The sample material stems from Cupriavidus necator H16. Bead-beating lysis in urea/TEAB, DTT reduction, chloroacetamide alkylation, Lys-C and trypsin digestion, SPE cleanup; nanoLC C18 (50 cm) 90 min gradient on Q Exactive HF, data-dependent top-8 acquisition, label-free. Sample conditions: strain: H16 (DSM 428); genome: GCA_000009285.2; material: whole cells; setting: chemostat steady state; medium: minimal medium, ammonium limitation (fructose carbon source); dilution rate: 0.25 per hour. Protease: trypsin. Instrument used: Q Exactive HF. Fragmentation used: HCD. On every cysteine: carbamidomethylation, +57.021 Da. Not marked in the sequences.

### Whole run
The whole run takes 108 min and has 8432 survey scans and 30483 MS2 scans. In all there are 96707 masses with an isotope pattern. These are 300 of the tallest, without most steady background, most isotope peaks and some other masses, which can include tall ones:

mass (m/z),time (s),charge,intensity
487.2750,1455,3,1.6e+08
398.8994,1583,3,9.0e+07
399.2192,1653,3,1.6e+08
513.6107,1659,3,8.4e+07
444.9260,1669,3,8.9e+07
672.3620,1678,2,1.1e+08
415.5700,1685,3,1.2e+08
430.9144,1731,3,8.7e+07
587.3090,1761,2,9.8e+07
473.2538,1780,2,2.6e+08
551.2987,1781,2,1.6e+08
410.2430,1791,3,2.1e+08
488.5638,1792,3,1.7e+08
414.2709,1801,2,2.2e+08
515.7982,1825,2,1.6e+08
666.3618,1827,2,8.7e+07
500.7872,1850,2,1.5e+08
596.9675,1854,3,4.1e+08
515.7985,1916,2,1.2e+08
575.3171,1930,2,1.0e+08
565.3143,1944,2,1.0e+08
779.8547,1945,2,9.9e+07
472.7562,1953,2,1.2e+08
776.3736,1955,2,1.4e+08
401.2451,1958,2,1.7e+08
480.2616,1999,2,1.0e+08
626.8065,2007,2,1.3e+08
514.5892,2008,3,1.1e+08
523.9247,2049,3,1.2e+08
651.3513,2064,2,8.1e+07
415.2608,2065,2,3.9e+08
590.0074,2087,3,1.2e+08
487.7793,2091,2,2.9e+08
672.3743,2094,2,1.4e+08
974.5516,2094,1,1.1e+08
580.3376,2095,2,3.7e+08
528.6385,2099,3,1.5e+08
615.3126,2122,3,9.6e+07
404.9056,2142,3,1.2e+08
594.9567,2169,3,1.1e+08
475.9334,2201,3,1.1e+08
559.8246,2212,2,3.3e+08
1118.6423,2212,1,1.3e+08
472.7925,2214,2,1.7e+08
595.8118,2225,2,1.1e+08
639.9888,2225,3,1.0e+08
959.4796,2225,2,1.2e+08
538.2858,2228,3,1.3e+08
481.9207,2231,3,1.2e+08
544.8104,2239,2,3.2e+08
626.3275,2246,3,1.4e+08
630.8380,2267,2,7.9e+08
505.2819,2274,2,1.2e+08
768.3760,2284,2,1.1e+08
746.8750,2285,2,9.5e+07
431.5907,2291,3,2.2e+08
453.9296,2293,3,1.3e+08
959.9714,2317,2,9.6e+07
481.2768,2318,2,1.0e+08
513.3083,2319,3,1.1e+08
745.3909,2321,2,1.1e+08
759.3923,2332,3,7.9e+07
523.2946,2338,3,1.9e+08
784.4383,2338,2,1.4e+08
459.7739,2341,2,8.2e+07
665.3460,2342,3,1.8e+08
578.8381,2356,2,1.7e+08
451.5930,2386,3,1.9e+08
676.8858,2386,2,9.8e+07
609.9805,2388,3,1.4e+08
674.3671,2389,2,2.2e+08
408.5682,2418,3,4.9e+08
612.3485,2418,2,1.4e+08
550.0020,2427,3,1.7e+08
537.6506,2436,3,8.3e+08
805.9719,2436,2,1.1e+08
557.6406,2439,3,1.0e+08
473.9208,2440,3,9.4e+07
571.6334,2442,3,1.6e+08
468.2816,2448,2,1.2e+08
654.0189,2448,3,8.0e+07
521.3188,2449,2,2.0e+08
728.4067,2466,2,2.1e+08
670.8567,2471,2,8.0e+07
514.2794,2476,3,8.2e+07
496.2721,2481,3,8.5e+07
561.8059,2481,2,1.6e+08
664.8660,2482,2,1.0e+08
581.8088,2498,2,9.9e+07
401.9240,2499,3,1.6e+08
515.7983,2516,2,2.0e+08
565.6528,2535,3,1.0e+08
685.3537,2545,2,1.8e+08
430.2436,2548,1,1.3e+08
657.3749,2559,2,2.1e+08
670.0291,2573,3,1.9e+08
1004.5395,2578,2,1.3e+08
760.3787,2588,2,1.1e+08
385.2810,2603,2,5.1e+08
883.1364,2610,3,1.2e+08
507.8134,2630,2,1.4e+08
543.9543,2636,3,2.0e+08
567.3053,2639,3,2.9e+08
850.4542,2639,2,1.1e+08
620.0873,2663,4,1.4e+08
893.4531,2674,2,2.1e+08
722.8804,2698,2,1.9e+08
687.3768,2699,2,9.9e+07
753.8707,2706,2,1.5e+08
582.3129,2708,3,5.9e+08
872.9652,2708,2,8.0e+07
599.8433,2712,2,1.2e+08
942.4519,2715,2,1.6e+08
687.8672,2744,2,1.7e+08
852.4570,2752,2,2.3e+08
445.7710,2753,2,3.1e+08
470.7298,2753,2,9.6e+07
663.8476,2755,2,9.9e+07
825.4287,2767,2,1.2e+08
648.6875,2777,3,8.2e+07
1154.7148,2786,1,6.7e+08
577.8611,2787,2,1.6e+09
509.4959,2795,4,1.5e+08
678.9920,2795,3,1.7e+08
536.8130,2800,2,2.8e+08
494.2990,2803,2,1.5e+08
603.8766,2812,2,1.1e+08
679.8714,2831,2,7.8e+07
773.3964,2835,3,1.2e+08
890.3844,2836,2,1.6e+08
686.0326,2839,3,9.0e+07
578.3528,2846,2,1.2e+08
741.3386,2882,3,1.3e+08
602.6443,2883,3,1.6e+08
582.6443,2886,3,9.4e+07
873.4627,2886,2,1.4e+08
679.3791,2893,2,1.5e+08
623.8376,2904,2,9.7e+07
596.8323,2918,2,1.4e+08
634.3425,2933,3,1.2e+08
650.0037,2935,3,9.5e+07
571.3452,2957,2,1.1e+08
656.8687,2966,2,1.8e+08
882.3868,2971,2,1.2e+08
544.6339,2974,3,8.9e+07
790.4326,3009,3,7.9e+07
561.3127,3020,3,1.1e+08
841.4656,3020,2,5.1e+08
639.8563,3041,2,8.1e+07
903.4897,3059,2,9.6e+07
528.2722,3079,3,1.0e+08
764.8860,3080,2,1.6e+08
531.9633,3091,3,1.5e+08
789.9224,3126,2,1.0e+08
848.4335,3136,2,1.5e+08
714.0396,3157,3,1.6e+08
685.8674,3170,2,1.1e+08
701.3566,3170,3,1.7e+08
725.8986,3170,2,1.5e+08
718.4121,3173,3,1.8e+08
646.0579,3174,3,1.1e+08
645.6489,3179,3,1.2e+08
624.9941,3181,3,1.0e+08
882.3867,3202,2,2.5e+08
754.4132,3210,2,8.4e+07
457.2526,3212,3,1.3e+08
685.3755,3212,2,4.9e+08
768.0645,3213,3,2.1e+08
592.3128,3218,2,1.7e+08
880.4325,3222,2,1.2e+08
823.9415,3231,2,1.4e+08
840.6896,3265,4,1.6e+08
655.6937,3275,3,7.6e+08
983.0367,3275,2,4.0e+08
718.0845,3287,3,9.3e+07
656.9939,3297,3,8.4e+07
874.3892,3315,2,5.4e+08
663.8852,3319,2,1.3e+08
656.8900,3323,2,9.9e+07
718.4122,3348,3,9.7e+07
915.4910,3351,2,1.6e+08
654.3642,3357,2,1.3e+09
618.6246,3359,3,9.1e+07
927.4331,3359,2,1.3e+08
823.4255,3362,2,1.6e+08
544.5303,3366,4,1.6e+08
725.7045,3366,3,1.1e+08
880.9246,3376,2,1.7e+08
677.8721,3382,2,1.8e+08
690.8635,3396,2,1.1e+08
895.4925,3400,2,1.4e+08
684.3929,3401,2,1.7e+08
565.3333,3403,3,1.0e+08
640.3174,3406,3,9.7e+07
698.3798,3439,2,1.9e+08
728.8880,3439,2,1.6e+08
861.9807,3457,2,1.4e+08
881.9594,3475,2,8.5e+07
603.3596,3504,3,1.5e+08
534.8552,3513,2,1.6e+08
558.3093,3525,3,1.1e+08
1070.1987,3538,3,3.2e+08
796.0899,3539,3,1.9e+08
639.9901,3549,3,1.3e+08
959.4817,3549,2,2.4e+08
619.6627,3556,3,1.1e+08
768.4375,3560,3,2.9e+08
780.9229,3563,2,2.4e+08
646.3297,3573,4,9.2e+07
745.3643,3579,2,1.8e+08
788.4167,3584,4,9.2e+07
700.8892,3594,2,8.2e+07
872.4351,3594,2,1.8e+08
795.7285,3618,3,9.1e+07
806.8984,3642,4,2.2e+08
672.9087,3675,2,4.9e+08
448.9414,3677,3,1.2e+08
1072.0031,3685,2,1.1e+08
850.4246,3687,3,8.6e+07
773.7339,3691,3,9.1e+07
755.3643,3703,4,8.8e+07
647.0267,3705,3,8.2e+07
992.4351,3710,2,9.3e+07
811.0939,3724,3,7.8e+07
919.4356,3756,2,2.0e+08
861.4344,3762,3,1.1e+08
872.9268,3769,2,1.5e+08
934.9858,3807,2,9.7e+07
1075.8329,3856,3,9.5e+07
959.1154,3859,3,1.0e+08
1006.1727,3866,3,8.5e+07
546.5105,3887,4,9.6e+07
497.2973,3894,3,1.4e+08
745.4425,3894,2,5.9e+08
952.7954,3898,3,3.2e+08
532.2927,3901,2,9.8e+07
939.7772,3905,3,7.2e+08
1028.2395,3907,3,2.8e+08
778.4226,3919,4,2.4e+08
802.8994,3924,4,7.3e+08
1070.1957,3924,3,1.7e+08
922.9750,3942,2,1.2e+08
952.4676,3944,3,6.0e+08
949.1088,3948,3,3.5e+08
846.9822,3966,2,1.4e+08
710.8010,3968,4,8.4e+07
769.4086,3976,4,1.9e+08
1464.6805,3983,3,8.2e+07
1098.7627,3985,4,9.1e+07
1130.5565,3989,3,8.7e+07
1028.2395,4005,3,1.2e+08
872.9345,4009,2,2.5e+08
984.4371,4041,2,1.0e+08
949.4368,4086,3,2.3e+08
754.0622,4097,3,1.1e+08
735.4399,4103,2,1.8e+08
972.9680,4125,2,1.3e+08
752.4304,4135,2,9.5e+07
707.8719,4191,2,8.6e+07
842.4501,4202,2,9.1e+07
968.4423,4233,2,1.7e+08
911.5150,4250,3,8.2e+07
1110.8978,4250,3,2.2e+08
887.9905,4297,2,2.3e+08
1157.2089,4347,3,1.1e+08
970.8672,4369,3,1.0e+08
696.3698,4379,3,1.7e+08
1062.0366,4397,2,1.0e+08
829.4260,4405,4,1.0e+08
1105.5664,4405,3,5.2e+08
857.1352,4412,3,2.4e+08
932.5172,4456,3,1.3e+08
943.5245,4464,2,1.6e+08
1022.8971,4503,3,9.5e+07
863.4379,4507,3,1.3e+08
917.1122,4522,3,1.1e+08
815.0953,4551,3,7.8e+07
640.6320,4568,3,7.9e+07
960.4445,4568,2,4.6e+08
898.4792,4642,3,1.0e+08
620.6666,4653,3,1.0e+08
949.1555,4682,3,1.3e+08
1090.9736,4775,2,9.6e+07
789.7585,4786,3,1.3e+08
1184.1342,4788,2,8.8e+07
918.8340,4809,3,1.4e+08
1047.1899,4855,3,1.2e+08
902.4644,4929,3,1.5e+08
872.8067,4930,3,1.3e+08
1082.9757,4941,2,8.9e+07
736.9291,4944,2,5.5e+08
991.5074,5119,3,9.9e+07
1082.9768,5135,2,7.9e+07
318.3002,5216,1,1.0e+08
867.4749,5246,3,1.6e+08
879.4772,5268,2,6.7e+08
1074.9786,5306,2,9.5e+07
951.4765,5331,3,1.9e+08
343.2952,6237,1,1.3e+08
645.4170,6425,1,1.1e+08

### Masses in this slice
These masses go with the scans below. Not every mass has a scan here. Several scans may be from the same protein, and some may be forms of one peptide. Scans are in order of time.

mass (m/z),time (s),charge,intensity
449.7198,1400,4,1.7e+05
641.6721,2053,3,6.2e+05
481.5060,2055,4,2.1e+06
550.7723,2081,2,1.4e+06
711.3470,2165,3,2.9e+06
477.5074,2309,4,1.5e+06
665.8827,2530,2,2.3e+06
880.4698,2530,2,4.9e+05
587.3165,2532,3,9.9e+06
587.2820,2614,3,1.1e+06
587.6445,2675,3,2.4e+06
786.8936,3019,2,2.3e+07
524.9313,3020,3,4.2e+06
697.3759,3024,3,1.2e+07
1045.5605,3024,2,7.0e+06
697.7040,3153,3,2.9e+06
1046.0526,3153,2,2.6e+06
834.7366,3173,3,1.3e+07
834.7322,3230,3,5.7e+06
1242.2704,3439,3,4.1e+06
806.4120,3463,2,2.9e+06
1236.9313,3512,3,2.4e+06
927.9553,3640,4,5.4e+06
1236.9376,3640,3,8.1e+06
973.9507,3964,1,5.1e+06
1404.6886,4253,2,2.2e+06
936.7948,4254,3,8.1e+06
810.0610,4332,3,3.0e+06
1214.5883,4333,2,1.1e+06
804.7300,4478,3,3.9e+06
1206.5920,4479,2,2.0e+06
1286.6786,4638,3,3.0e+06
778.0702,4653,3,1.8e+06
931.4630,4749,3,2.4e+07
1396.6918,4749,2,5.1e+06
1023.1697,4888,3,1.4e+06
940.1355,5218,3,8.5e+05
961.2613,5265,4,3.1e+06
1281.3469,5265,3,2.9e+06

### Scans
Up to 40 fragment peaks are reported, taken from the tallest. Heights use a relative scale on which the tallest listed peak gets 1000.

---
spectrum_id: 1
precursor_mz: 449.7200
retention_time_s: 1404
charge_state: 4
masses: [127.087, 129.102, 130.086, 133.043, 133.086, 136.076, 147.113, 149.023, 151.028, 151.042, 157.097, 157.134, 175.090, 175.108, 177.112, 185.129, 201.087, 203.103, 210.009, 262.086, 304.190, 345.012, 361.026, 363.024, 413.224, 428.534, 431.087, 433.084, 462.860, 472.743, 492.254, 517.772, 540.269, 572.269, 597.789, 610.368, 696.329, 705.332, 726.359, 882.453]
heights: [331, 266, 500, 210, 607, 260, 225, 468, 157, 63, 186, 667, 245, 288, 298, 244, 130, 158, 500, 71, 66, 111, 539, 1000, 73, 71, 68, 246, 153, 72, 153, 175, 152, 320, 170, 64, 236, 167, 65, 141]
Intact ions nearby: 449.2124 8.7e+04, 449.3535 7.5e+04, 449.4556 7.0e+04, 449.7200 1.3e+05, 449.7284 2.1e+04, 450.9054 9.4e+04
Fragment assignments:
129.102  y1-H2O
130.086  y1-NH3
133.043  imm C(cam)
147.113  y1
157.134  a2
185.129  b2
517.772  y10(2+)
597.789  y11(2+)
610.368  y6
696.329  y14-H2O(2+)
705.332  y14(2+)
ID: ALAMGGTCTGEHGVGLHK
Posterior probability: 90%

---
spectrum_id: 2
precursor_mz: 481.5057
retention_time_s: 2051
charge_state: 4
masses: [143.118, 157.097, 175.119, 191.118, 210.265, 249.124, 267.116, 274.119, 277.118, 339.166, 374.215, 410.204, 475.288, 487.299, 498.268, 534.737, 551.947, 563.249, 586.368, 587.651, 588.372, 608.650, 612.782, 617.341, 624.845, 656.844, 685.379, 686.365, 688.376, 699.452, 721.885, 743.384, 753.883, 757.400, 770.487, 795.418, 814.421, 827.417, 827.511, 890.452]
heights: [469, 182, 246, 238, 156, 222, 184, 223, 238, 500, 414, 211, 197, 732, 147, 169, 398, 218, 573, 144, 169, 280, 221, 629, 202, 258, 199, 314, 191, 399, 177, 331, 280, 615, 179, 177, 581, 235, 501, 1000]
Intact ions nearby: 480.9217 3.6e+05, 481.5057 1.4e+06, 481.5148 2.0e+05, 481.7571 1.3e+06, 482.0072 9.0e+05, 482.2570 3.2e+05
Fragment assignments:
157.097  b2
175.119  y1
374.215  y3
487.299  y4
551.947  y16(3+)
586.368  y5
608.650  y18(3+)
612.782  b13(2+)
624.845  y13-CH4SO(2+)
656.844  y13(2+)
699.452  y6
721.885  y15-CH4SO(2+)
753.883  y15(2+)
770.487  y7
795.418  y16-CH4SO(2+)
827.417  y16(2+)
827.511  y8
ID: VGIFGHSM(ox)GGHGALVLAQR
Posterior probability: 99%

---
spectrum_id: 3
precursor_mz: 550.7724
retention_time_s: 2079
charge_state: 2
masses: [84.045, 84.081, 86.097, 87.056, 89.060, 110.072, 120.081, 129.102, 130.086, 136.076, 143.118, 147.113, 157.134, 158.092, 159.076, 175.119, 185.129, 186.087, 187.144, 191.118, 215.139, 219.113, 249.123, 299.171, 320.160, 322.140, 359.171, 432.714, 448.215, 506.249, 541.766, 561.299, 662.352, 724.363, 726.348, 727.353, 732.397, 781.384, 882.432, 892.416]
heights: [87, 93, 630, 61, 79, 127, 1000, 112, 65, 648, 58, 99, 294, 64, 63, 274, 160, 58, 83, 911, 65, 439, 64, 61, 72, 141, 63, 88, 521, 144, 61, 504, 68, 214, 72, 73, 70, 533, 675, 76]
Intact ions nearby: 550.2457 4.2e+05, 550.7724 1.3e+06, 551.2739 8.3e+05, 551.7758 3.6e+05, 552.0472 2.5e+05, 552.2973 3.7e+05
Fragment assignments:
86.097  imm L/I
120.081  imm F
136.076  imm Y
158.092  y1-NH3
159.076  int(TG)
175.119  y1
191.118  a2
219.113  b2
249.123  int(FT)
320.160  b3
322.140  int(TGY)
359.171  b4-H2O
432.714  y8-H2O(2+)
448.215  y4
506.249  y9-H2O(2+)
541.766  precursor-H2O(2+)
561.299  y5
724.363  y6
781.384  y7
882.432  y8
ID: AFTGYLGTDR
Posterior probability: 99%

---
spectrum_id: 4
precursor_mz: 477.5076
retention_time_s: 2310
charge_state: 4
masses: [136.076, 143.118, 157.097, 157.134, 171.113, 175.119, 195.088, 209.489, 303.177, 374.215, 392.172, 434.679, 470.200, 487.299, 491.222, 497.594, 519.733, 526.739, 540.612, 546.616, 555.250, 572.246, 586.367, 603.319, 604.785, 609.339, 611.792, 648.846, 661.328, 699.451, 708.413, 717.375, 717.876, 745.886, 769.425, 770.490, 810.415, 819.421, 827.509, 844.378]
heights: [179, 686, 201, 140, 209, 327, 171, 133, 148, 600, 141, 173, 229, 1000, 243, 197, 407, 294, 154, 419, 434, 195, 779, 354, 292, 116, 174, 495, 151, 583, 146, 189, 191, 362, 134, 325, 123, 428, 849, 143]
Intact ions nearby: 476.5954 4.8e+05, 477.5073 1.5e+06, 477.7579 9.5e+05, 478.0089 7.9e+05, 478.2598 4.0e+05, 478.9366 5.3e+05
Against scan 2, this peptide measures about 15.99 Da lighter. Shared peaks include that scan's b2, y1, y3, y4, y5, y6, y7 and y8. Shifted by that mass, divided by the ion's charge: that scan's b13(2+) to 604.785, y13(2+) to 648.846, y15(2+) to 745.886, y16(2+) to 819.421, y16(3+) to 546.616.
Fragment assignments:
143.118  int(GI-CO)
157.097  b2
171.113  int(GI)
175.119  y1
195.088  int(GH)
303.177  y2
374.215  y3
487.299  y4
497.594  y15(3+)
546.616  y16(3+)
586.367  y5
603.319  y18(3+)
604.785  b13(2+)
648.846  y13(2+)
661.328  b14(2+)
699.451  y6
717.375  y14(2+)
717.876  y14(2+)+i
745.886  y15(2+)
770.490  y7
810.415  y16-H2O(2+)
819.421  y16(2+)
827.509  y8
ID: VGIFGHSMGGHGALVLAQR
Posterior probability: 99%

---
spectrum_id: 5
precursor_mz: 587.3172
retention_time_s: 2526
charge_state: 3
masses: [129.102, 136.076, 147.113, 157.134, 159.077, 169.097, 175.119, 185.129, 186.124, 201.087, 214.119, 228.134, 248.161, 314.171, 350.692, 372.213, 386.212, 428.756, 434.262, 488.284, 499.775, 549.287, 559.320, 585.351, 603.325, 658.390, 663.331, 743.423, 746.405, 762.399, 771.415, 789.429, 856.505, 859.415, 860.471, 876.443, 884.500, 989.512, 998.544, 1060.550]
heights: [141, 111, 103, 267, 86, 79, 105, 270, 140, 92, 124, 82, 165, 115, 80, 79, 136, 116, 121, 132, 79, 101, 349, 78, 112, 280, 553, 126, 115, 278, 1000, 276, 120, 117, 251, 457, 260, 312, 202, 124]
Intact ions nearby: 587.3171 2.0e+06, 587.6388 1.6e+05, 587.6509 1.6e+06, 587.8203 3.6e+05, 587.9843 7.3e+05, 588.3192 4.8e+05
Fragment assignments:
129.102  y1-H2O
147.113  y1
157.134  int(AI-CO)
159.077  a2
169.097  int(PA)
185.129  int(AI)
186.124  int(NV-CO)
214.119  int(NV)
228.134  int(IN)
248.161  y2
350.692  b6(2+)
386.212  b7(2+)
434.262  y4
499.775  b9(2+)
549.287  y5
603.325  b5
663.331  y6
743.423  a7
762.399  y7
771.415  b7
856.505  a8
859.415  y8-NH3
876.443  y8
884.500  b8
998.544  b9
ID: GELRFPAINVNDSVTK
Posterior probability: 99%

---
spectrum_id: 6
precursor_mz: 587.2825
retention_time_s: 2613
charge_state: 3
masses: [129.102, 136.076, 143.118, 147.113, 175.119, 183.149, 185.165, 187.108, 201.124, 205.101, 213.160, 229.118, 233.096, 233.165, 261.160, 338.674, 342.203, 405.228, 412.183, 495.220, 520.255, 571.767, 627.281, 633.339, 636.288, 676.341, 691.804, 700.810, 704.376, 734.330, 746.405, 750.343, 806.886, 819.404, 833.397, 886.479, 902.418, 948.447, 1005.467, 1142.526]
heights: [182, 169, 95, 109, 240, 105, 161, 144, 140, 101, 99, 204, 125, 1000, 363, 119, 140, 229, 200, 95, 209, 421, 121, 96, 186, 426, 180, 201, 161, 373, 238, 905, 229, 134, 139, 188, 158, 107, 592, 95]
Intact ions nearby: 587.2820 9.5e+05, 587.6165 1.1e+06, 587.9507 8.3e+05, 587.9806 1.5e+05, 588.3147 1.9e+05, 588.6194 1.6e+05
Fragment assignments:
175.119  y1
185.165  int(LV-CO)
201.124  int(VE-CO)
213.160  int(LV)
229.118  int(VE)
233.165  a2
261.160  b2
342.203  int(LVE)
405.228  y3
495.220  int(VEEH)
520.255  y4
571.767  y10(2+)
627.281  y11-H2O(2+)
633.339  y5
636.288  y11(2+)
691.804  y12-H2O(2+)
700.810  y12(2+)
704.376  y6
750.343  y13(2+)
806.886  y14(2+)
819.404  y7
948.447  y8
1005.467  y9
1142.526  y10
ID: FLVEEHGEDALDVMR
Posterior probability: 99%

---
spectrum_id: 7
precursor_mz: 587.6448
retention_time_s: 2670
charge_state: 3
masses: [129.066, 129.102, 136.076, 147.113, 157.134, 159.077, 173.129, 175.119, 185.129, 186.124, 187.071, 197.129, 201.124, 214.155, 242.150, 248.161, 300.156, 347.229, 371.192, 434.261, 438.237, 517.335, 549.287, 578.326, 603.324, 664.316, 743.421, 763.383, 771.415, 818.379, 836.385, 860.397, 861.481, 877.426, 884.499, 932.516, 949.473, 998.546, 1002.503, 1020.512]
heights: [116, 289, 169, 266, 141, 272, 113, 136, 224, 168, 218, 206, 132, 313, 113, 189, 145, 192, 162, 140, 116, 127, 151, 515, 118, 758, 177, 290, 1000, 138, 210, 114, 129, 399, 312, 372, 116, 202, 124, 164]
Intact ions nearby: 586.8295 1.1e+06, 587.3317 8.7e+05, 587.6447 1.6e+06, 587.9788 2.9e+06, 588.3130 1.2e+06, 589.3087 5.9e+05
Against scan 5, the neutral mass is about 0.98 Da heavier. Recurring here: that scan's b5, b7, b8, b9, y1, y2, y4 and y5. Moved by the same mass: scan 5's y6 to 664.316, y7 to 763.383, y8 to 877.426.
Fragment assignments:
129.102  y1-H2O
147.113  y1
157.134  int(AI-CO)
159.077  a2
173.129  int(VT-CO)
185.129  int(AI)
187.071  b2
201.124  int(VT)
248.161  y2
300.156  b3
347.229  y3
434.261  y4
549.287  y5
603.324  b5
664.316  y6
743.421  a7
763.383  y7
771.415  b7
860.397  y8-NH3
877.426  y8
884.499  b8
998.546  b9
ID: GELRFPAINVN(deam)DSVTK
Posterior probability: 99%

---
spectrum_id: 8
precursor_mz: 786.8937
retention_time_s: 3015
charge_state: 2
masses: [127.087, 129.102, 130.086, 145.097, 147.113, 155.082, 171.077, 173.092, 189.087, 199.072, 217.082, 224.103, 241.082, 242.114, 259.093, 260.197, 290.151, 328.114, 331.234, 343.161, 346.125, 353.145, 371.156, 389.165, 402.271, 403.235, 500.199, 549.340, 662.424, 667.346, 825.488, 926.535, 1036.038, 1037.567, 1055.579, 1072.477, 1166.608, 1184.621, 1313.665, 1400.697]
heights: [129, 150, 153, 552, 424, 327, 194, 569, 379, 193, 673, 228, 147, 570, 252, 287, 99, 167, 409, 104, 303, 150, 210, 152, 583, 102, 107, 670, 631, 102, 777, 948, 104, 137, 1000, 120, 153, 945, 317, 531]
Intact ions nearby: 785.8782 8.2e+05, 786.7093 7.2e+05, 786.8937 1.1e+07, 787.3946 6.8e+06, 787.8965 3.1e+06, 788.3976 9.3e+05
Fragment assignments:
129.102  y1-H2O
130.086  y1-NH3
145.097  a2
147.113  y1
155.082  b2-H2O
171.077  int(TS-H2O)
173.092  b2
189.087  int(TS)
199.072  int(SE-H2O)
217.082  int(SE)
241.082  int(EE-H2O)
242.114  b3-H2O
259.093  int(EE)
260.197  y2
290.151  int(FAA)
328.114  int(SEE-H2O)
331.234  y3
346.125  int(SEE)
371.156  b4-H2O
389.165  b4
402.271  y4
403.235  int(LFAA)
500.199  b5-H2O
549.340  y5
662.424  y6
825.488  y7
926.535  y8
1037.567  y9-H2O
1055.579  y9
1166.608  y10-H2O
1184.621  y10
1313.665  y11
1400.697  y12
ID: ATSEEETYLFAAIK
Posterior probability: 99%

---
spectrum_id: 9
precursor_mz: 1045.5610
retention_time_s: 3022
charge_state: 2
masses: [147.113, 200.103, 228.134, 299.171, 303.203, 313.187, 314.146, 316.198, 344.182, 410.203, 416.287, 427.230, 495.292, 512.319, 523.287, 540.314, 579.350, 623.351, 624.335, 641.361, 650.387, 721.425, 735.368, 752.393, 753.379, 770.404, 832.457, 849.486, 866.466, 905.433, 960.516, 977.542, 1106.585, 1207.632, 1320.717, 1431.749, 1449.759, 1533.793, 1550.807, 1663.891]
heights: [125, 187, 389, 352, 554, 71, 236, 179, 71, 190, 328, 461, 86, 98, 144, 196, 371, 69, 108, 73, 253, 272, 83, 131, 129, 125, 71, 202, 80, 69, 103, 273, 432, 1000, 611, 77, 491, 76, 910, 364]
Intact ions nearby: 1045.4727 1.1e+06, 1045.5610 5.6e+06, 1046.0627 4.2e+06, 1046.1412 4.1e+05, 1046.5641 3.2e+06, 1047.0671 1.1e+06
Fragment assignments:
147.113  y1
200.103  int(AQ)
228.134  b2
299.171  b3
303.203  y3
313.187  int(AQL)
314.146  int(NAQ)
344.182  int(LTE)
410.203  b4-NH3
416.287  y4
427.230  b4
512.319  a5
523.287  b5-NH3
540.314  b5
579.350  y5
623.351  b6-H2O
624.335  b6-NH3
641.361  b6
650.387  y6
721.425  y7
752.393  b7-H2O
753.379  b7-NH3
770.404  b7
832.457  y15(2+)
849.486  y8
866.466  b8-NH3
960.516  y9-NH3
977.542  y9
1106.585  y10
1207.632  y11
1320.717  y12
1431.749  y13-H2O
1449.759  y13
1533.793  y14-NH3
1550.807  y14
1663.891  y15
ID: LNAQLTELTEQQAAYIGVK
Posterior probability: 99%

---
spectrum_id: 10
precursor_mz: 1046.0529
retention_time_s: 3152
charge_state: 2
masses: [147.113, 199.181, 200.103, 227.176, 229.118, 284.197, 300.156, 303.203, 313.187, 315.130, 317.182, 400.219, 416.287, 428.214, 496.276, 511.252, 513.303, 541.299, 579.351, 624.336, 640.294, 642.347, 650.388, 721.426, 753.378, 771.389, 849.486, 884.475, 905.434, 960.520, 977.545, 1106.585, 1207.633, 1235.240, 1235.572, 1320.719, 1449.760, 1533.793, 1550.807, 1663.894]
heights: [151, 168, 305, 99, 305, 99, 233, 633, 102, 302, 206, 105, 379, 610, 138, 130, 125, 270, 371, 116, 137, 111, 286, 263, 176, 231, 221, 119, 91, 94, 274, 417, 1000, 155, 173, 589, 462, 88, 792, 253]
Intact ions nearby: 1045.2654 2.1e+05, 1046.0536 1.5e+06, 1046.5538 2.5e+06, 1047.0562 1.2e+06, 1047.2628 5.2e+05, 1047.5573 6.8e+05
Against scan 9, the neutral mass is about 0.98 Da heavier. Shared peaks include that scan's y8, y9, y10, y11, y12, y13, y14 and y15. Shifted by that mass: scan 9's b2 to 229.118, b3 to 300.156, b4 to 428.214, b5 to 541.299, b6 to 642.347.
Fragment assignments:
147.113  y1
200.103  int(AQ)
229.118  b2
300.156  b3
303.203  y3
313.187  int(AQL)
315.130  int(N(deam)AQ)
400.219  a4
416.287  y4
428.214  b4
513.303  a5
541.299  b5
579.351  y5
624.336  b6-H2O
642.347  b6
650.388  y6
721.426  y7
753.378  b7-H2O
771.389  b7
849.486  y8
884.475  b8
960.520  y9-NH3
977.545  y9
1106.585  y10
1207.633  y11
1320.719  y12
1449.760  y13
1533.793  y14-NH3
1550.807  y14
1663.894  y15
ID: LN(deam)AQLTELTEQQAAYIGVK
Posterior probability: 98%

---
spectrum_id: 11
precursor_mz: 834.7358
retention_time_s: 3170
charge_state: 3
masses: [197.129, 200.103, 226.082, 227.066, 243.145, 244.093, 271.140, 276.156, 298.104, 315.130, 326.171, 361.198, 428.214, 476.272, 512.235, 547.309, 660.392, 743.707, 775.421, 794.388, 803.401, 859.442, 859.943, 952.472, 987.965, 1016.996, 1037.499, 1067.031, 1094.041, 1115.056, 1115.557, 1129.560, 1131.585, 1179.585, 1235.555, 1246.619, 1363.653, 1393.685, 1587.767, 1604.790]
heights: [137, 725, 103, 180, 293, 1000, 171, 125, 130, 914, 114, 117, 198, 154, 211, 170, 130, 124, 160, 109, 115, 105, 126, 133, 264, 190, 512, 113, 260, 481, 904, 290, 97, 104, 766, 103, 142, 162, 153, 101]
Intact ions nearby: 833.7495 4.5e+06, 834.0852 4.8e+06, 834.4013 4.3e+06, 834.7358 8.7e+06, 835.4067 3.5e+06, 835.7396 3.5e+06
Fragment assignments:
200.103  int(QA)
226.082  b2-H2O
227.066  b2-NH3
244.093  b2
276.156  y2
298.104  b3-NH3
315.130  b3
428.214  b4
476.272  y4
547.309  y5
660.392  y6
775.421  y7
794.388  y14(2+)
987.965  y17(2+)
1037.499  y18(2+)
1094.041  y19(2+)
1129.560  y20(2+)
1131.585  y10
1246.619  y11
1393.685  y12
1587.767  y14
ID: DQAIVCNIGHFDNEIDIASIEK isolated at M+1
Posterior probability: 99%

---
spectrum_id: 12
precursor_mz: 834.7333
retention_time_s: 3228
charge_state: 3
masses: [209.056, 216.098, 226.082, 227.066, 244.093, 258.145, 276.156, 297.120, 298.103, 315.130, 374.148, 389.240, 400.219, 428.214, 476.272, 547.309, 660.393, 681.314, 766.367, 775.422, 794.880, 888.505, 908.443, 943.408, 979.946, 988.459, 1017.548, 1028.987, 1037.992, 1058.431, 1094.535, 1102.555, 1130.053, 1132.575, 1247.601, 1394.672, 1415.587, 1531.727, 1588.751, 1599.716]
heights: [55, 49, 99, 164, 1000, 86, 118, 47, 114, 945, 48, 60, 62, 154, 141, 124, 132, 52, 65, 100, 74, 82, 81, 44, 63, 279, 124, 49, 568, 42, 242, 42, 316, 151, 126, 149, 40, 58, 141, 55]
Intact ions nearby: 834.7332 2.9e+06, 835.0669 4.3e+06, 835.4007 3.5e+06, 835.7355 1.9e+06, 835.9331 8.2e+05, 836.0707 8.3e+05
Fragment assignments:
216.098  a2
226.082  b2-H2O
227.066  b2-NH3
244.093  b2
258.145  y2-H2O
276.156  y2
297.120  b3-H2O
298.103  b3-NH3
315.130  b3
374.148  int(VCN)
389.240  y3
400.219  a4
428.214  b4
476.272  y4
547.309  y5
660.393  y6
766.367  y13(2+)
775.422  y7
794.880  y14(2+)
888.505  y8
908.443  y16(2+)
979.946  y17-NH3(2+)
988.459  y17(2+)
1017.548  y9
1028.987  y18-H2O(2+)
1037.992  y18(2+)
1094.535  y19(2+)
1130.053  y20(2+)
1132.575  y10
1247.601  y11
1394.672  y12
1531.727  y13
1588.751  y14
ID: DQAIVCNIGHFDN(deam)EIDIASIEK
Posterior probability: 99%

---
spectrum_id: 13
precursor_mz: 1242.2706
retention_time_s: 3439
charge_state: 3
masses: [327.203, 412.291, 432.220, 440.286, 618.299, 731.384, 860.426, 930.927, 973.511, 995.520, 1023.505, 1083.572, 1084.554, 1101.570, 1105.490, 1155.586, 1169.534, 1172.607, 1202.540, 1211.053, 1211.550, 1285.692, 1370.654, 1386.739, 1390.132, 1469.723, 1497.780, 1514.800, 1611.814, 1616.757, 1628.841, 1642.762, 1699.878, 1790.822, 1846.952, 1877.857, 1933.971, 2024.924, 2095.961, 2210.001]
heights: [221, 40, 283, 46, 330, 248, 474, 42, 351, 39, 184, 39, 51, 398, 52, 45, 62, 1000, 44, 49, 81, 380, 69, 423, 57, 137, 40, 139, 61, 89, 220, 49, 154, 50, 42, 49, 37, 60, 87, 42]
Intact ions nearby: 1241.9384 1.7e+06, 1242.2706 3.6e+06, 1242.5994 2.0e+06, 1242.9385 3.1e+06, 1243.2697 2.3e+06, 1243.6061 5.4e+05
Fragment assignments:
327.203  b3
412.291  a4
432.220  y3
440.286  b4
618.299  y4
731.384  y5
860.426  y6
973.511  y7
1023.505  b10
1101.570  y8
1155.586  y9-NH3
1169.534  b22(2+)
1172.607  y9
1211.053  b23-H2O(2+)
1211.550  b23-NH3(2+)
1285.692  y10
1370.654  b13
1386.739  y11
1469.723  b14
1497.780  y12-NH3
1514.800  y12
1611.814  y13-NH3
1616.757  b15
1628.841  y13
1642.762  y29(2+)
1699.878  y14
1790.822  b17
1846.952  y15
1877.857  b18
1933.971  y16
2024.924  b19
2095.961  b20
2210.001  b21
ID: LVNLGCATGHPSYVM(ox)SSSFANQTIAQIELWQER isolated at M+1
Posterior probability: 99%

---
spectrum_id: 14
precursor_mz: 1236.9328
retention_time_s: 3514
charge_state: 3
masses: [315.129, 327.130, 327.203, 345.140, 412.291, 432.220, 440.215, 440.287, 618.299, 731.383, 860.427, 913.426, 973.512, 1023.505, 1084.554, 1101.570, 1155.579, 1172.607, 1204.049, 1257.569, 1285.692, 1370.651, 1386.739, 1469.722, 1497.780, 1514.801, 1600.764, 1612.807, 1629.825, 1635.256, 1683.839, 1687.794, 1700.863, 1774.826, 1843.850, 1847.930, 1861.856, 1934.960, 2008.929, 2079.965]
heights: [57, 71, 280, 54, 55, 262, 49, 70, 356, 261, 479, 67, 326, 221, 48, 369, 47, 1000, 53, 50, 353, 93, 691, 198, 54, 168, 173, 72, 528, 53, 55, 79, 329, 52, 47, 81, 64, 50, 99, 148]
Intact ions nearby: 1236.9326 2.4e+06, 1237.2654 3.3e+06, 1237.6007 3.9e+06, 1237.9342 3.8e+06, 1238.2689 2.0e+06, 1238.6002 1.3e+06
Fragment assignments:
315.129  int(AN(deam)Q)
327.130  int(N(deam)QT-H2O)
327.203  b3
345.140  int(N(deam)QT)
412.291  a4
432.220  y3
440.287  b4
618.299  y4
731.383  y5
860.427  y6
973.512  y7
1023.505  b10
1101.570  y8
1155.579  y9-NH3
1172.607  y9
1204.049  b23-NH3(2+)
1285.692  y10
1370.651  b13
1386.739  y11
1469.722  b14
1497.780  y12-NH3
1514.801  y12
1600.764  b15
1612.807  y13-NH3
1629.825  y13
1635.256  y29(2+)
1683.839  y14-NH3
1687.794  b16
1700.863  y14
1774.826  b17
1843.850  b18-H2O
1847.930  y15
1861.856  b18
1934.960  y16
2008.929  b19
2079.965  b20
ID: LVNLGCATGHPSYVMSSSFAN(deam)QTIAQIELWQER
Posterior probability: 98%

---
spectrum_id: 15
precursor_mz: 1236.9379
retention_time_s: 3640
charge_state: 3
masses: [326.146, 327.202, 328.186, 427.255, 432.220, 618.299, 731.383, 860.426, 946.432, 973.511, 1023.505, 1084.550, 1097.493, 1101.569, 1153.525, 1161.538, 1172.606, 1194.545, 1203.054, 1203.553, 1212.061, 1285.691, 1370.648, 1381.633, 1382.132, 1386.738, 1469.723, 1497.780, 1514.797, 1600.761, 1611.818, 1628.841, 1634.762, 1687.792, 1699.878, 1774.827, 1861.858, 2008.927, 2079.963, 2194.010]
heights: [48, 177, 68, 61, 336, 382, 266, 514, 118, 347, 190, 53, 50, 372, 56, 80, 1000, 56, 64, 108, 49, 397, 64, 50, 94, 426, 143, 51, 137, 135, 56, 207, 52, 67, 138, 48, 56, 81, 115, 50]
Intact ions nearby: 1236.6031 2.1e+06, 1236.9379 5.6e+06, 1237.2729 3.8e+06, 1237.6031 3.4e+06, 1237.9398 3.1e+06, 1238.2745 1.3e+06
Fragment assignments:
327.202  b3
432.220  y3
618.299  y4
731.383  y5
860.426  y6
973.511  y7
1023.505  b10
1084.550  y8-NH3
1101.569  y8
1161.538  b22(2+)
1172.606  y9
1203.054  b23-H2O(2+)
1203.553  b23-NH3(2+)
1212.061  b23(2+)
1285.691  y10
1370.648  b13
1386.738  y11
1469.723  b14
1497.780  y12-NH3
1514.797  y12
1600.761  b15
1611.818  y13-NH3
1628.841  y13
1634.762  y29(2+)
1687.792  b16
1699.878  y14
1774.827  b17
1861.858  b18
2008.927  b19
2079.963  b20
2194.010  b21
ID: LVNLGCATGHPSYVMSSSFANQTIAQIELWQER isolated at M+1
Posterior probability: 99%

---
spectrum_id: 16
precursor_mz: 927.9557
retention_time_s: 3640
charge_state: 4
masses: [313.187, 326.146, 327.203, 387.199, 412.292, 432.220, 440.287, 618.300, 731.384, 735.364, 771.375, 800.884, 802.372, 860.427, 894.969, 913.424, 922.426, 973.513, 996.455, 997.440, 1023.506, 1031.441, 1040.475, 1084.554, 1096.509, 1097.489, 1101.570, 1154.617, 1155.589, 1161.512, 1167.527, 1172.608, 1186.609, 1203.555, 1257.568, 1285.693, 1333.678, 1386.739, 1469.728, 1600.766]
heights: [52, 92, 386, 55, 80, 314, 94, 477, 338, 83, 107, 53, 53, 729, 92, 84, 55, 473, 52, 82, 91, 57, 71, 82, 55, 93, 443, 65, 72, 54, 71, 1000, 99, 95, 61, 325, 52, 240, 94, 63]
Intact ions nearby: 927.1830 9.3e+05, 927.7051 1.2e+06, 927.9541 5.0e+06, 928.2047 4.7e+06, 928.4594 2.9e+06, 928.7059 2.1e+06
Fragment assignments:
313.187  int(IAQ)
327.203  b3
412.292  a4
432.220  y3
440.287  b4
618.300  y4
731.384  y5
735.364  b14(2+)
800.884  b15(2+)
860.427  y6
922.426  b18-H2O(2+)
973.513  y7
996.455  b19-NH3(2+)
1023.506  b10
1101.570  y8
1155.589  y9-NH3
1172.608  y9
1203.555  b23-NH3(2+)
1285.693  y10
1386.739  y11
1469.728  b14
1600.766  b15
ID: LVNLGCATGHPSYVMSSSFANQTIAQIELWQER isolated at M+1
Posterior probability: 98%

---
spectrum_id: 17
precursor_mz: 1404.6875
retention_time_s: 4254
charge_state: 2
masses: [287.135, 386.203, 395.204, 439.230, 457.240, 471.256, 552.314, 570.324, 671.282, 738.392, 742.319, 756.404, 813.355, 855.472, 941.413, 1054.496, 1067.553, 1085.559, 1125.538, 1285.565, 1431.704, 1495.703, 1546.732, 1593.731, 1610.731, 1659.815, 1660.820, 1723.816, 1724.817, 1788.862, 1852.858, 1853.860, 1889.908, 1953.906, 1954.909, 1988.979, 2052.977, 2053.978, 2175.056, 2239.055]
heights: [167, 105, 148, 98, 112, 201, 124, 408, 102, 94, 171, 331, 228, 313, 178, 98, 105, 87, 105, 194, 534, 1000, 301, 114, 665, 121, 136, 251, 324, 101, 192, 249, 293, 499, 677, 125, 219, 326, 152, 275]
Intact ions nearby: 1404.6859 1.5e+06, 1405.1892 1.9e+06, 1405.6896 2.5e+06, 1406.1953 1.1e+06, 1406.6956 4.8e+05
Fragment assignments:
287.135  int(SAQ)
386.203  int(SAQV)
395.204  y3
471.256  b5
552.314  b6-H2O
570.324  b6
671.282  y5
738.392  b7-H2O
742.319  y6
756.404  b7
813.355  y7
855.472  b8
941.413  y8
1054.496  y9
1067.553  b10-H2O
1085.559  b10
1125.538  y10
1285.565  y11
1431.704  y13-CH4SO
1495.703  y13
1546.732  y14-CH4SO
1610.731  y14
1659.815  y15-CH4SO
1660.820  y15-CH4SO+i
1723.816  y15
1724.817  y15+i
1788.862  y16-CH4SO
1852.858  y16
1853.860  y16+i
1889.908  y17-CH4SO
1953.906  y17
1954.909  y17+i
1988.979  y18-CH4SO
2052.977  y18
2053.978  y18+i
2175.056  y19-CH4SO
2239.055  y19
ID: ALSAQVWVTEIDPICALQAAM(ox)EGYR
Posterior probability: 99%

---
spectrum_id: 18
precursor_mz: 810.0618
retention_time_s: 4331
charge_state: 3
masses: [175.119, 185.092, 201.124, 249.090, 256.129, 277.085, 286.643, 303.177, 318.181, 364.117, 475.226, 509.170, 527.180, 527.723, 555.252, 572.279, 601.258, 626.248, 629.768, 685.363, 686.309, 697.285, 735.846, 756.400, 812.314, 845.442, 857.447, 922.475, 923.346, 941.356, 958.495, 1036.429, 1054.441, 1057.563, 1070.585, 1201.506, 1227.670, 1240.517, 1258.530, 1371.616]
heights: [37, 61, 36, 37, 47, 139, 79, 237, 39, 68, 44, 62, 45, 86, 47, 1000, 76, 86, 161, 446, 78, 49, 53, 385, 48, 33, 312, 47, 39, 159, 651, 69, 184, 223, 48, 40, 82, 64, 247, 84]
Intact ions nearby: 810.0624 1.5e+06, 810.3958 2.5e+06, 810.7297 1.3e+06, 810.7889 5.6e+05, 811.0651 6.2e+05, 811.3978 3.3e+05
Fragment assignments:
175.119  y1
201.124  int(VT)
249.090  a2
277.085  b2
286.643  y6(2+)
303.177  y3
318.181  int(LFG)
364.117  b3
475.226  y5
509.170  b4-H2O
527.180  b4
555.252  y6-NH3
572.279  y6
626.248  b5
685.363  y7
697.285  b6
756.400  y8
812.314  b7
857.447  y9
923.346  b8-H2O
941.356  b8
958.495  y10
1036.429  b9-H2O
1054.441  b9
1057.563  y11
1201.506  b10
1227.670  y13
1240.517  b11-H2O
1258.530  b11
1371.616  b12
ID: M(ox)ESYVADELFGLVTTALPGDAGR
Posterior probability: 99%

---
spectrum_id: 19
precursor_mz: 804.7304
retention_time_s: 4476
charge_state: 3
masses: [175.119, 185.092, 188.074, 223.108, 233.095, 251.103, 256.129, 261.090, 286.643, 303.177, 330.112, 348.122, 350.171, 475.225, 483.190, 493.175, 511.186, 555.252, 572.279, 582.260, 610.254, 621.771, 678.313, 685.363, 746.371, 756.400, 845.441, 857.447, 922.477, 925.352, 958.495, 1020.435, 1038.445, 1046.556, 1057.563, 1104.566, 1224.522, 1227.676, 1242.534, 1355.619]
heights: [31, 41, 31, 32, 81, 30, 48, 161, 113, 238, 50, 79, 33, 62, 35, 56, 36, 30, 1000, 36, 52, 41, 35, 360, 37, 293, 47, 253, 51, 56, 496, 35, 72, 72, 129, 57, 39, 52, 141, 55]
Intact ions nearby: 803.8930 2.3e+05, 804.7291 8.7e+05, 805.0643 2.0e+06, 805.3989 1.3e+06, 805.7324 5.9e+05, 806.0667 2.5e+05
Compared with scan 18, the neutral mass is about 15.99 Da lighter. Shared peaks include scan 18's y6, y6(2+), y7, y8, y9, y10, y11 and y13. Moved by the same mass: that scan's b2 to 261.090, b3 to 348.122, b4 to 511.186, b5 to 610.254, b8 to 925.352.
Fragment assignments:
175.119  y1
223.108  int(SY-CO)
233.095  a2
251.103  int(SY)
261.090  b2
286.643  y6(2+)
303.177  y3
330.112  b3-H2O
348.122  b3
350.171  int(SYV)
475.225  y5
483.190  a4
493.175  b4-H2O
511.186  b4
555.252  y6-NH3
572.279  y6
582.260  a5
610.254  b5
685.363  y7
756.400  y8
857.447  y9
925.352  b8
958.495  y10
1020.435  b9-H2O
1038.445  b9
1057.563  y11
1224.522  b11-H2O
1227.676  y13
1242.534  b11
1355.619  b12
ID: MESYVADELFGLVTTALPGDAGR
Posterior probability: 99%

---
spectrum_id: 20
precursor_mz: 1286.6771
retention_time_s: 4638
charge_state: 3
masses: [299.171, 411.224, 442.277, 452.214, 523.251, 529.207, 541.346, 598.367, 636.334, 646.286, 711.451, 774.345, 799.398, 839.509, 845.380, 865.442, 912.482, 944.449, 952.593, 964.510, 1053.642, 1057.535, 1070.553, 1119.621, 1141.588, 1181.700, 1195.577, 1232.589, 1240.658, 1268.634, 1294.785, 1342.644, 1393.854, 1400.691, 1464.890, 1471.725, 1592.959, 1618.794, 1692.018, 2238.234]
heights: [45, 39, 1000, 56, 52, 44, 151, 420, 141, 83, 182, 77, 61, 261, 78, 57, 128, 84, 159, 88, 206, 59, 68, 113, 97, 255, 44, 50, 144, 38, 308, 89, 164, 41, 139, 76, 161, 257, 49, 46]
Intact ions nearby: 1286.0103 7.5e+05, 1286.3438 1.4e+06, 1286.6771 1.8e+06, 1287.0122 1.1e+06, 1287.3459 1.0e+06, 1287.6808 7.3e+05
Fragment assignments:
299.171  int(AVQ)
411.224  int(PEAI)
442.277  y4
452.214  int(PQPE)
523.251  int(PQPEA)
541.346  y5
598.367  y6
636.334  int(PQPEAI)
711.451  y7
799.398  b7
839.509  y8
912.482  b8
952.593  y9
1053.642  y10
1070.553  b10
1119.621  y22(2+)
1141.588  b11
1181.700  y11
1240.658  b12
1294.785  y12
1393.854  y13
1400.691  b13
1464.890  y14
1471.725  b14
1592.959  y15
1618.794  b15
1692.018  y16
2238.234  y22
ID: LYPQPEAISAAVCAFPSM(ox)GSAVQAVIQTIQLGVPVAR isolated at M+2
Posterior probability: 99%

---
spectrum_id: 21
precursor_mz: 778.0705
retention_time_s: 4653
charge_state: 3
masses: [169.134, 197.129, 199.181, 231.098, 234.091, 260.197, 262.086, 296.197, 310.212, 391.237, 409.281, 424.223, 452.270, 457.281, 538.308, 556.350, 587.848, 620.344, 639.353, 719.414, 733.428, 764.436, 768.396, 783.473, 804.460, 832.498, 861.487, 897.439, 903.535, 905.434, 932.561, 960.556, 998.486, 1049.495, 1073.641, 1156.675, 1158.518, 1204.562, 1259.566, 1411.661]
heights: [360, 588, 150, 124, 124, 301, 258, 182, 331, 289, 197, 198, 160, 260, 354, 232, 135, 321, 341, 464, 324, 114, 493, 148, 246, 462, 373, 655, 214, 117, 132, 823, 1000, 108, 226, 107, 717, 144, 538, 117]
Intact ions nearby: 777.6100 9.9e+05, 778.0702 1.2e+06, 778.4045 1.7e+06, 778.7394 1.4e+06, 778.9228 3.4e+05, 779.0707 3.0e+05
Fragment assignments:
169.134  a2
197.129  b2
231.098  int(TE)
234.091  int(TC-CO)
260.197  y2
262.086  int(TC)
296.197  b3
310.212  int(PVL)
391.237  y3
409.281  b4
424.223  int(LFY)
457.281  int(PVLF)
538.308  y4
556.350  b5
620.344  int(PVLFY)
639.353  y5
719.414  b6
733.428  int(PVLFYL)
768.396  y6
832.498  b7
897.439  y7
903.535  b8
932.561  a9
960.556  b9
998.486  y8
1073.641  b10
1156.675  b11-H2O
1158.518  y9
1259.566  y10
1411.661  y12-H2O
ID: VPVLFYLAGLTCTEETFMIK
Posterior probability: 98%

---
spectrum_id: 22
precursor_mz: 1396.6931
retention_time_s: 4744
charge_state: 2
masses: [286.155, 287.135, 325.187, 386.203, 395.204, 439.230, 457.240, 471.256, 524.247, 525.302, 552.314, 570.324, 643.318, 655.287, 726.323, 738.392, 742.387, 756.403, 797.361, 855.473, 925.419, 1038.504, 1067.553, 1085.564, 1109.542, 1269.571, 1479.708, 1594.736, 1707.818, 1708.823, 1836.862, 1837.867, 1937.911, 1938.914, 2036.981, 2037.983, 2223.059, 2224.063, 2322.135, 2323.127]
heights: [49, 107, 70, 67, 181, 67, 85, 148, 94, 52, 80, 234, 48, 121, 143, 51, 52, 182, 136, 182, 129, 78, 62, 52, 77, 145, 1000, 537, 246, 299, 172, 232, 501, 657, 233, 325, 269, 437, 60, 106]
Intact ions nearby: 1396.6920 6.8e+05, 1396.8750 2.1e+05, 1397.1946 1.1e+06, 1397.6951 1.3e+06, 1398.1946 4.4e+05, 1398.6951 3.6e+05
Against scan 17, this peptide measures about 15.99 Da lighter. The peaks in common include scan 17's b5, b6, b7, b8, b10 and y3. Shifted by that mass: scan 17's y5 to 655.287, y6 to 726.323, y7 to 797.361, y8 to 925.419, y9 to 1038.504.
Fragment assignments:
286.155  int(VW)
287.135  int(SAQ)
325.187  b4-H2O
386.203  int(SAQV)
395.204  y3
471.256  b5
524.247  y4
552.314  b6-H2O
570.324  b6
655.287  y5
726.323  y6
738.392  b7-H2O
756.403  b7
797.361  y7
855.473  b8
925.419  y8
1038.504  y9
1067.553  b10-H2O
1085.564  b10
1109.542  y10
1269.571  y11
1479.708  y13
1594.736  y14
1707.818  y15
1708.823  y15+i
1836.862  y16
1837.867  y16+i
1937.911  y17
1938.914  y17+i
2036.981  y18
2037.983  y18+i
2223.059  y19
2224.063  y19+i
2322.135  y20
2323.127  y20+i
ID: ALSAQVWVTEIDPICALQAAMEGYR
Posterior probability: 99%

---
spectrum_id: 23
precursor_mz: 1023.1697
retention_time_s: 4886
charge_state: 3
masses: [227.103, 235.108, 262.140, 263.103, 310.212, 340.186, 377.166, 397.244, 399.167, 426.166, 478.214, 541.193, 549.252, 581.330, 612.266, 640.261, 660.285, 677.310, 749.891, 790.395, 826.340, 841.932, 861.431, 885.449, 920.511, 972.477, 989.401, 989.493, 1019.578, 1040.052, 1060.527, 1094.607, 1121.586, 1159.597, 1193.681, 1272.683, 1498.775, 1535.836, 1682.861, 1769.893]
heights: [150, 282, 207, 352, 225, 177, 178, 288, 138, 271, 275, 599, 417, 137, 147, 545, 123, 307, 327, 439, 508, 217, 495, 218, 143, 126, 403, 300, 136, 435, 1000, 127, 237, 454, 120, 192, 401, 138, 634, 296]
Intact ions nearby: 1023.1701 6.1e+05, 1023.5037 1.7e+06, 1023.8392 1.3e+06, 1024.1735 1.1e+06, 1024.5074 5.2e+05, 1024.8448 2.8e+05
Fragment assignments:
227.103  int(PE)
235.108  a2
262.140  y2
263.103  b2
310.212  int(PVL)
340.186  int(PEL)
377.166  y3
397.244  int(PVLS)
426.166  b3
478.214  y4
541.193  b4
549.252  y5
581.330  int(PVLSPS)
612.266  a5
640.261  b5
660.285  y6-NH3
677.310  y6
749.891  y14(2+)
790.395  y7
826.340  b6
841.932  y16(2+)
861.431  y8
885.449  y17(2+)
989.401  b7
989.493  y9
1040.052  y20(2+)
1060.527  y10
1121.586  y21(2+)
1159.597  y11
1272.683  y12
1498.775  y14
1682.861  y16
1769.893  y17
ID: DFYDVWYPVLSPSPELVAQALQATDDK
Posterior probability: 99%

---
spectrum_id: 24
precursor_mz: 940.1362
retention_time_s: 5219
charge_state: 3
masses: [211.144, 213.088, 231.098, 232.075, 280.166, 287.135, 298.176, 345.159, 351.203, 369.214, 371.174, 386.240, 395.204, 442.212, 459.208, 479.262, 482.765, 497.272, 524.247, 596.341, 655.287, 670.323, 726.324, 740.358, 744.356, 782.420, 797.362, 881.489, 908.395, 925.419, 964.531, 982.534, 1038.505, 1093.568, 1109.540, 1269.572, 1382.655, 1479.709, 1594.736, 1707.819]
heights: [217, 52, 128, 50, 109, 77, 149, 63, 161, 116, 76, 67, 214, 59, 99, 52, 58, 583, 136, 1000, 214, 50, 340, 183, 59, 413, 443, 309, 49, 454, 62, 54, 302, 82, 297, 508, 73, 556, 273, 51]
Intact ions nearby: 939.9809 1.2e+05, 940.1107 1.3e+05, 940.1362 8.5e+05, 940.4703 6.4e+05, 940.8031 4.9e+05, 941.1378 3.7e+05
Against scan 22, this peptide measures about 26.02 Da heavier. The peaks in common include that scan's y7, y8, y9, y10, y11, y13, y14 and y15. Shifted by that mass: that scan's b5 to 497.272, b6 to 596.341, b7 to 782.420, b8 to 881.489.
Fragment assignments:
211.144  b2
213.088  int(DP)
231.098  int(TE)
232.075  int(CA)
280.166  b3-H2O
287.135  int(SAQ)
298.176  b3
345.159  int(ICA)
351.203  b4-H2O
369.214  b4
371.174  int(PIC)
395.204  y3
442.212  int(PICA)
459.208  int(TEID)
479.262  b5-H2O
497.272  b5
524.247  y4
596.341  b6
655.287  y5
726.324  y6
740.358  y13(2+)
782.420  b7
797.362  y7
881.489  b8
908.395  y8-NH3
925.419  y8
964.531  b9-H2O
982.534  b9
1038.505  y9
1093.568  b10-H2O
1109.540  y10
1269.572  y11
1382.655  y12
1479.709  y13
1594.736  y14
1707.819  y15
ID: (+26)-ALSAQVWVTEIDPICALQAAMEGYR
Posterior probability: 90%

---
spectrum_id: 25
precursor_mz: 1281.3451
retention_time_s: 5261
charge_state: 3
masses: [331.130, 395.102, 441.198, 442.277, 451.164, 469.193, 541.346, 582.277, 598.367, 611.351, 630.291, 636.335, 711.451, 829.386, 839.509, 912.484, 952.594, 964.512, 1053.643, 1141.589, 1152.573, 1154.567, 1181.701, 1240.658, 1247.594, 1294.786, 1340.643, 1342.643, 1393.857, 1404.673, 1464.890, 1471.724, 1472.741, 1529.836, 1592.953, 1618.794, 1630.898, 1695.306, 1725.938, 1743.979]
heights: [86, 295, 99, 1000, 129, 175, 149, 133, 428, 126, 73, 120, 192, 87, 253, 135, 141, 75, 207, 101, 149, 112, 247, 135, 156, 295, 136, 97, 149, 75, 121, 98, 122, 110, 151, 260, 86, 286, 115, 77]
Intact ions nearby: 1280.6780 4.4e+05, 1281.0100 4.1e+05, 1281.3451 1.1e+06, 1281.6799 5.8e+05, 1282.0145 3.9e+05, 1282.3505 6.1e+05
Fragment assignments:
442.277  y4
541.346  y5
598.367  y6
636.335  int(PQPEAI)
711.451  y7
839.509  y8
912.484  b8
952.594  y9
1053.643  y10
1141.589  b11
1181.701  y11
1240.658  b12
1294.786  y12
1393.857  y13
1464.890  y14
1471.724  b14
1592.953  y15
1618.794  b15
ID: LYPQPEAISAAVCAFPSMGSAVQAVIQTIQLGVPVAR isolated at M+2
Posterior probability: 90%

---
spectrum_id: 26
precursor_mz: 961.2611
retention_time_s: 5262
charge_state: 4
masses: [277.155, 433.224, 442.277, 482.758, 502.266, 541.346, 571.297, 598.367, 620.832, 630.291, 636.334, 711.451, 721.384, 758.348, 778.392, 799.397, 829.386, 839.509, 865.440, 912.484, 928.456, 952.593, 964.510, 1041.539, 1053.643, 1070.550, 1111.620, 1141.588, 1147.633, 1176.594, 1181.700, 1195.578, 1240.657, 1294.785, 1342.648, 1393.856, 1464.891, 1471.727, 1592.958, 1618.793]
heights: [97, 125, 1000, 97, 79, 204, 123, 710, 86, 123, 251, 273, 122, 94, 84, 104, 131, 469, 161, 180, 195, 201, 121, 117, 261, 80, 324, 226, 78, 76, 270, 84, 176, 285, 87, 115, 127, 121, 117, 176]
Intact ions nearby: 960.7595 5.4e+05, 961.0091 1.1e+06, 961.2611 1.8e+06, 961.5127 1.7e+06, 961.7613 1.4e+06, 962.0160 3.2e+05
Fragment assignments:
277.155  b2
442.277  y4
502.266  b4
541.346  y5
598.367  y6
636.334  int(PQPEAI)
711.451  y7
799.397  b7
839.509  y8
912.484  b8
952.593  y9
1053.643  y10
1070.550  b10
1111.620  y22(2+)
1141.588  b11
1181.700  y11
1240.657  b12
1294.785  y12
1393.856  y13
1464.891  y14
1471.727  b14
1592.958  y15
1618.793  b15
ID: LYPQPEAISAAVCAFPSMGSAVQAVIQTIQLGVPVAR isolated at M+2
Posterior probability: 99%

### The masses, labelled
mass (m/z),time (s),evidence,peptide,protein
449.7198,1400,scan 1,ALAMGGTCTGEHGVGLHK,dld
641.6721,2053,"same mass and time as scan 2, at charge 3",VGIFGHSM(ox)GGHGALVLAQR,fghA
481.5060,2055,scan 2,VGIFGHSM(ox)GGHGALVLAQR,fghA
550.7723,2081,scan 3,AFTGYLGTDR,fghA
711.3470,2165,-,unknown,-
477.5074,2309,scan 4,VGIFGHSMGGHGALVLAQR,fghA
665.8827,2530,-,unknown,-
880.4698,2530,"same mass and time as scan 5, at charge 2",GELRFPAINVNDSVTK,ahcY
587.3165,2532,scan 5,GELRFPAINVNDSVTK,ahcY
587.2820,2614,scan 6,FLVEEHGEDALDVMR,dld
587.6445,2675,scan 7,GELRFPAINVN(deam)DSVTK,ahcY
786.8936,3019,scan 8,ATSEEETYLFAAIK,ahcY
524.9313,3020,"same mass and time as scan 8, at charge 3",ATSEEETYLFAAIK,ahcY
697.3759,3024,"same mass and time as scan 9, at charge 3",LNAQLTELTEQQAAYIGVK,ahcY
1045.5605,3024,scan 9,LNAQLTELTEQQAAYIGVK,ahcY
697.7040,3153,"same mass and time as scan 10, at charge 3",LN(deam)AQLTELTEQQAAYIGVK,ahcY
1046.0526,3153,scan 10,LN(deam)AQLTELTEQQAAYIGVK,ahcY
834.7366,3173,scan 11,DQAIVCNIGHFDNEIDIASIEK isolated at M+1,ahcY
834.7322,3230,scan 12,DQAIVCNIGHFDN(deam)EIDIASIEK,ahcY
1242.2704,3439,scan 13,LVNLGCATGHPSYVM(ox)SSSFANQTIAQIELWQER isolated at M+1,ahcY
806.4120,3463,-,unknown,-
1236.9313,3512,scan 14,LVNLGCATGHPSYVMSSSFAN(deam)QTIAQIELWQER,ahcY
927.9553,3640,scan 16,LVNLGCATGHPSYVMSSSFANQTIAQIELWQER isolated at M+1,ahcY
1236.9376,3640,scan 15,LVNLGCATGHPSYVMSSSFANQTIAQIELWQER isolated at M+1,ahcY
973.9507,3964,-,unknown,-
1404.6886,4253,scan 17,ALSAQVWVTEIDPICALQAAM(ox)EGYR,ahcY
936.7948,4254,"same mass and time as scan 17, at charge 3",ALSAQVWVTEIDPICALQAAM(ox)EGYR,ahcY
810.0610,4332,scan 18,M(ox)ESYVADELFGLVTTALPGDAGR,fghA
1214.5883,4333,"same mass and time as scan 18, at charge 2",M(ox)ESYVADELFGLVTTALPGDAGR,fghA
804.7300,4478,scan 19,MESYVADELFGLVTTALPGDAGR,fghA
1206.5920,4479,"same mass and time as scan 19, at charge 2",MESYVADELFGLVTTALPGDAGR,fghA
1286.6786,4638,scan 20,LYPQPEAISAAVCAFPSM(ox)GSAVQAVIQTIQLGVPVAR isolated at M+2,dld
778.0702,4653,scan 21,VPVLFYLAGLTCTEETFMIK,fghA
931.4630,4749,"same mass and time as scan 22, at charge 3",ALSAQVWVTEIDPICALQAAMEGYR,ahcY
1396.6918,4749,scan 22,ALSAQVWVTEIDPICALQAAMEGYR,ahcY
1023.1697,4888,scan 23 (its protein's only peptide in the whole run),DFYDVWYPVLSPSPELVAQALQATDDK,DUF488 family protein (Q0K5Z7) (rests on one peptide)
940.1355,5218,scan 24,(+26)-ALSAQVWVTEIDPICALQAAMEGYR,ahcY
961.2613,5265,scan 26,LYPQPEAISAAVCAFPSMGSAVQAVIQTIQLGVPVAR isolated at M+2,dld
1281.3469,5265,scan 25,LYPQPEAISAAVCAFPSMGSAVQAVIQTIQLGVPVAR isolated at M+2,dld

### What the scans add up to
- Scans 1, 6, 20, 25 and 26: 3 peptides of D-lactate dehydrogenase (cytochrome) (dld, Q0K755). These scans cover residues 223-259, 416-433 and 436-450 of its 476 residues.
- Scans 2, 3, 4, 18, 19 and 21: 4 peptides of S-formylglutathione hydrolase (fghA, Q0K1Y9). These scans cover residues 44-63, 119-160 and 186-195 of its 280 residues.
- Scans 5, 7, 8, 9, 10, 11, 12, 13, 14, 15, 16, 17, 22 and 24: 6 peptides of Adenosylhomocysteinase (ahcY, Q0KF25). These scans cover residues 160-173, 211-226, 274-298, 332-353, 382-414 and 442-460 of its 472 residues.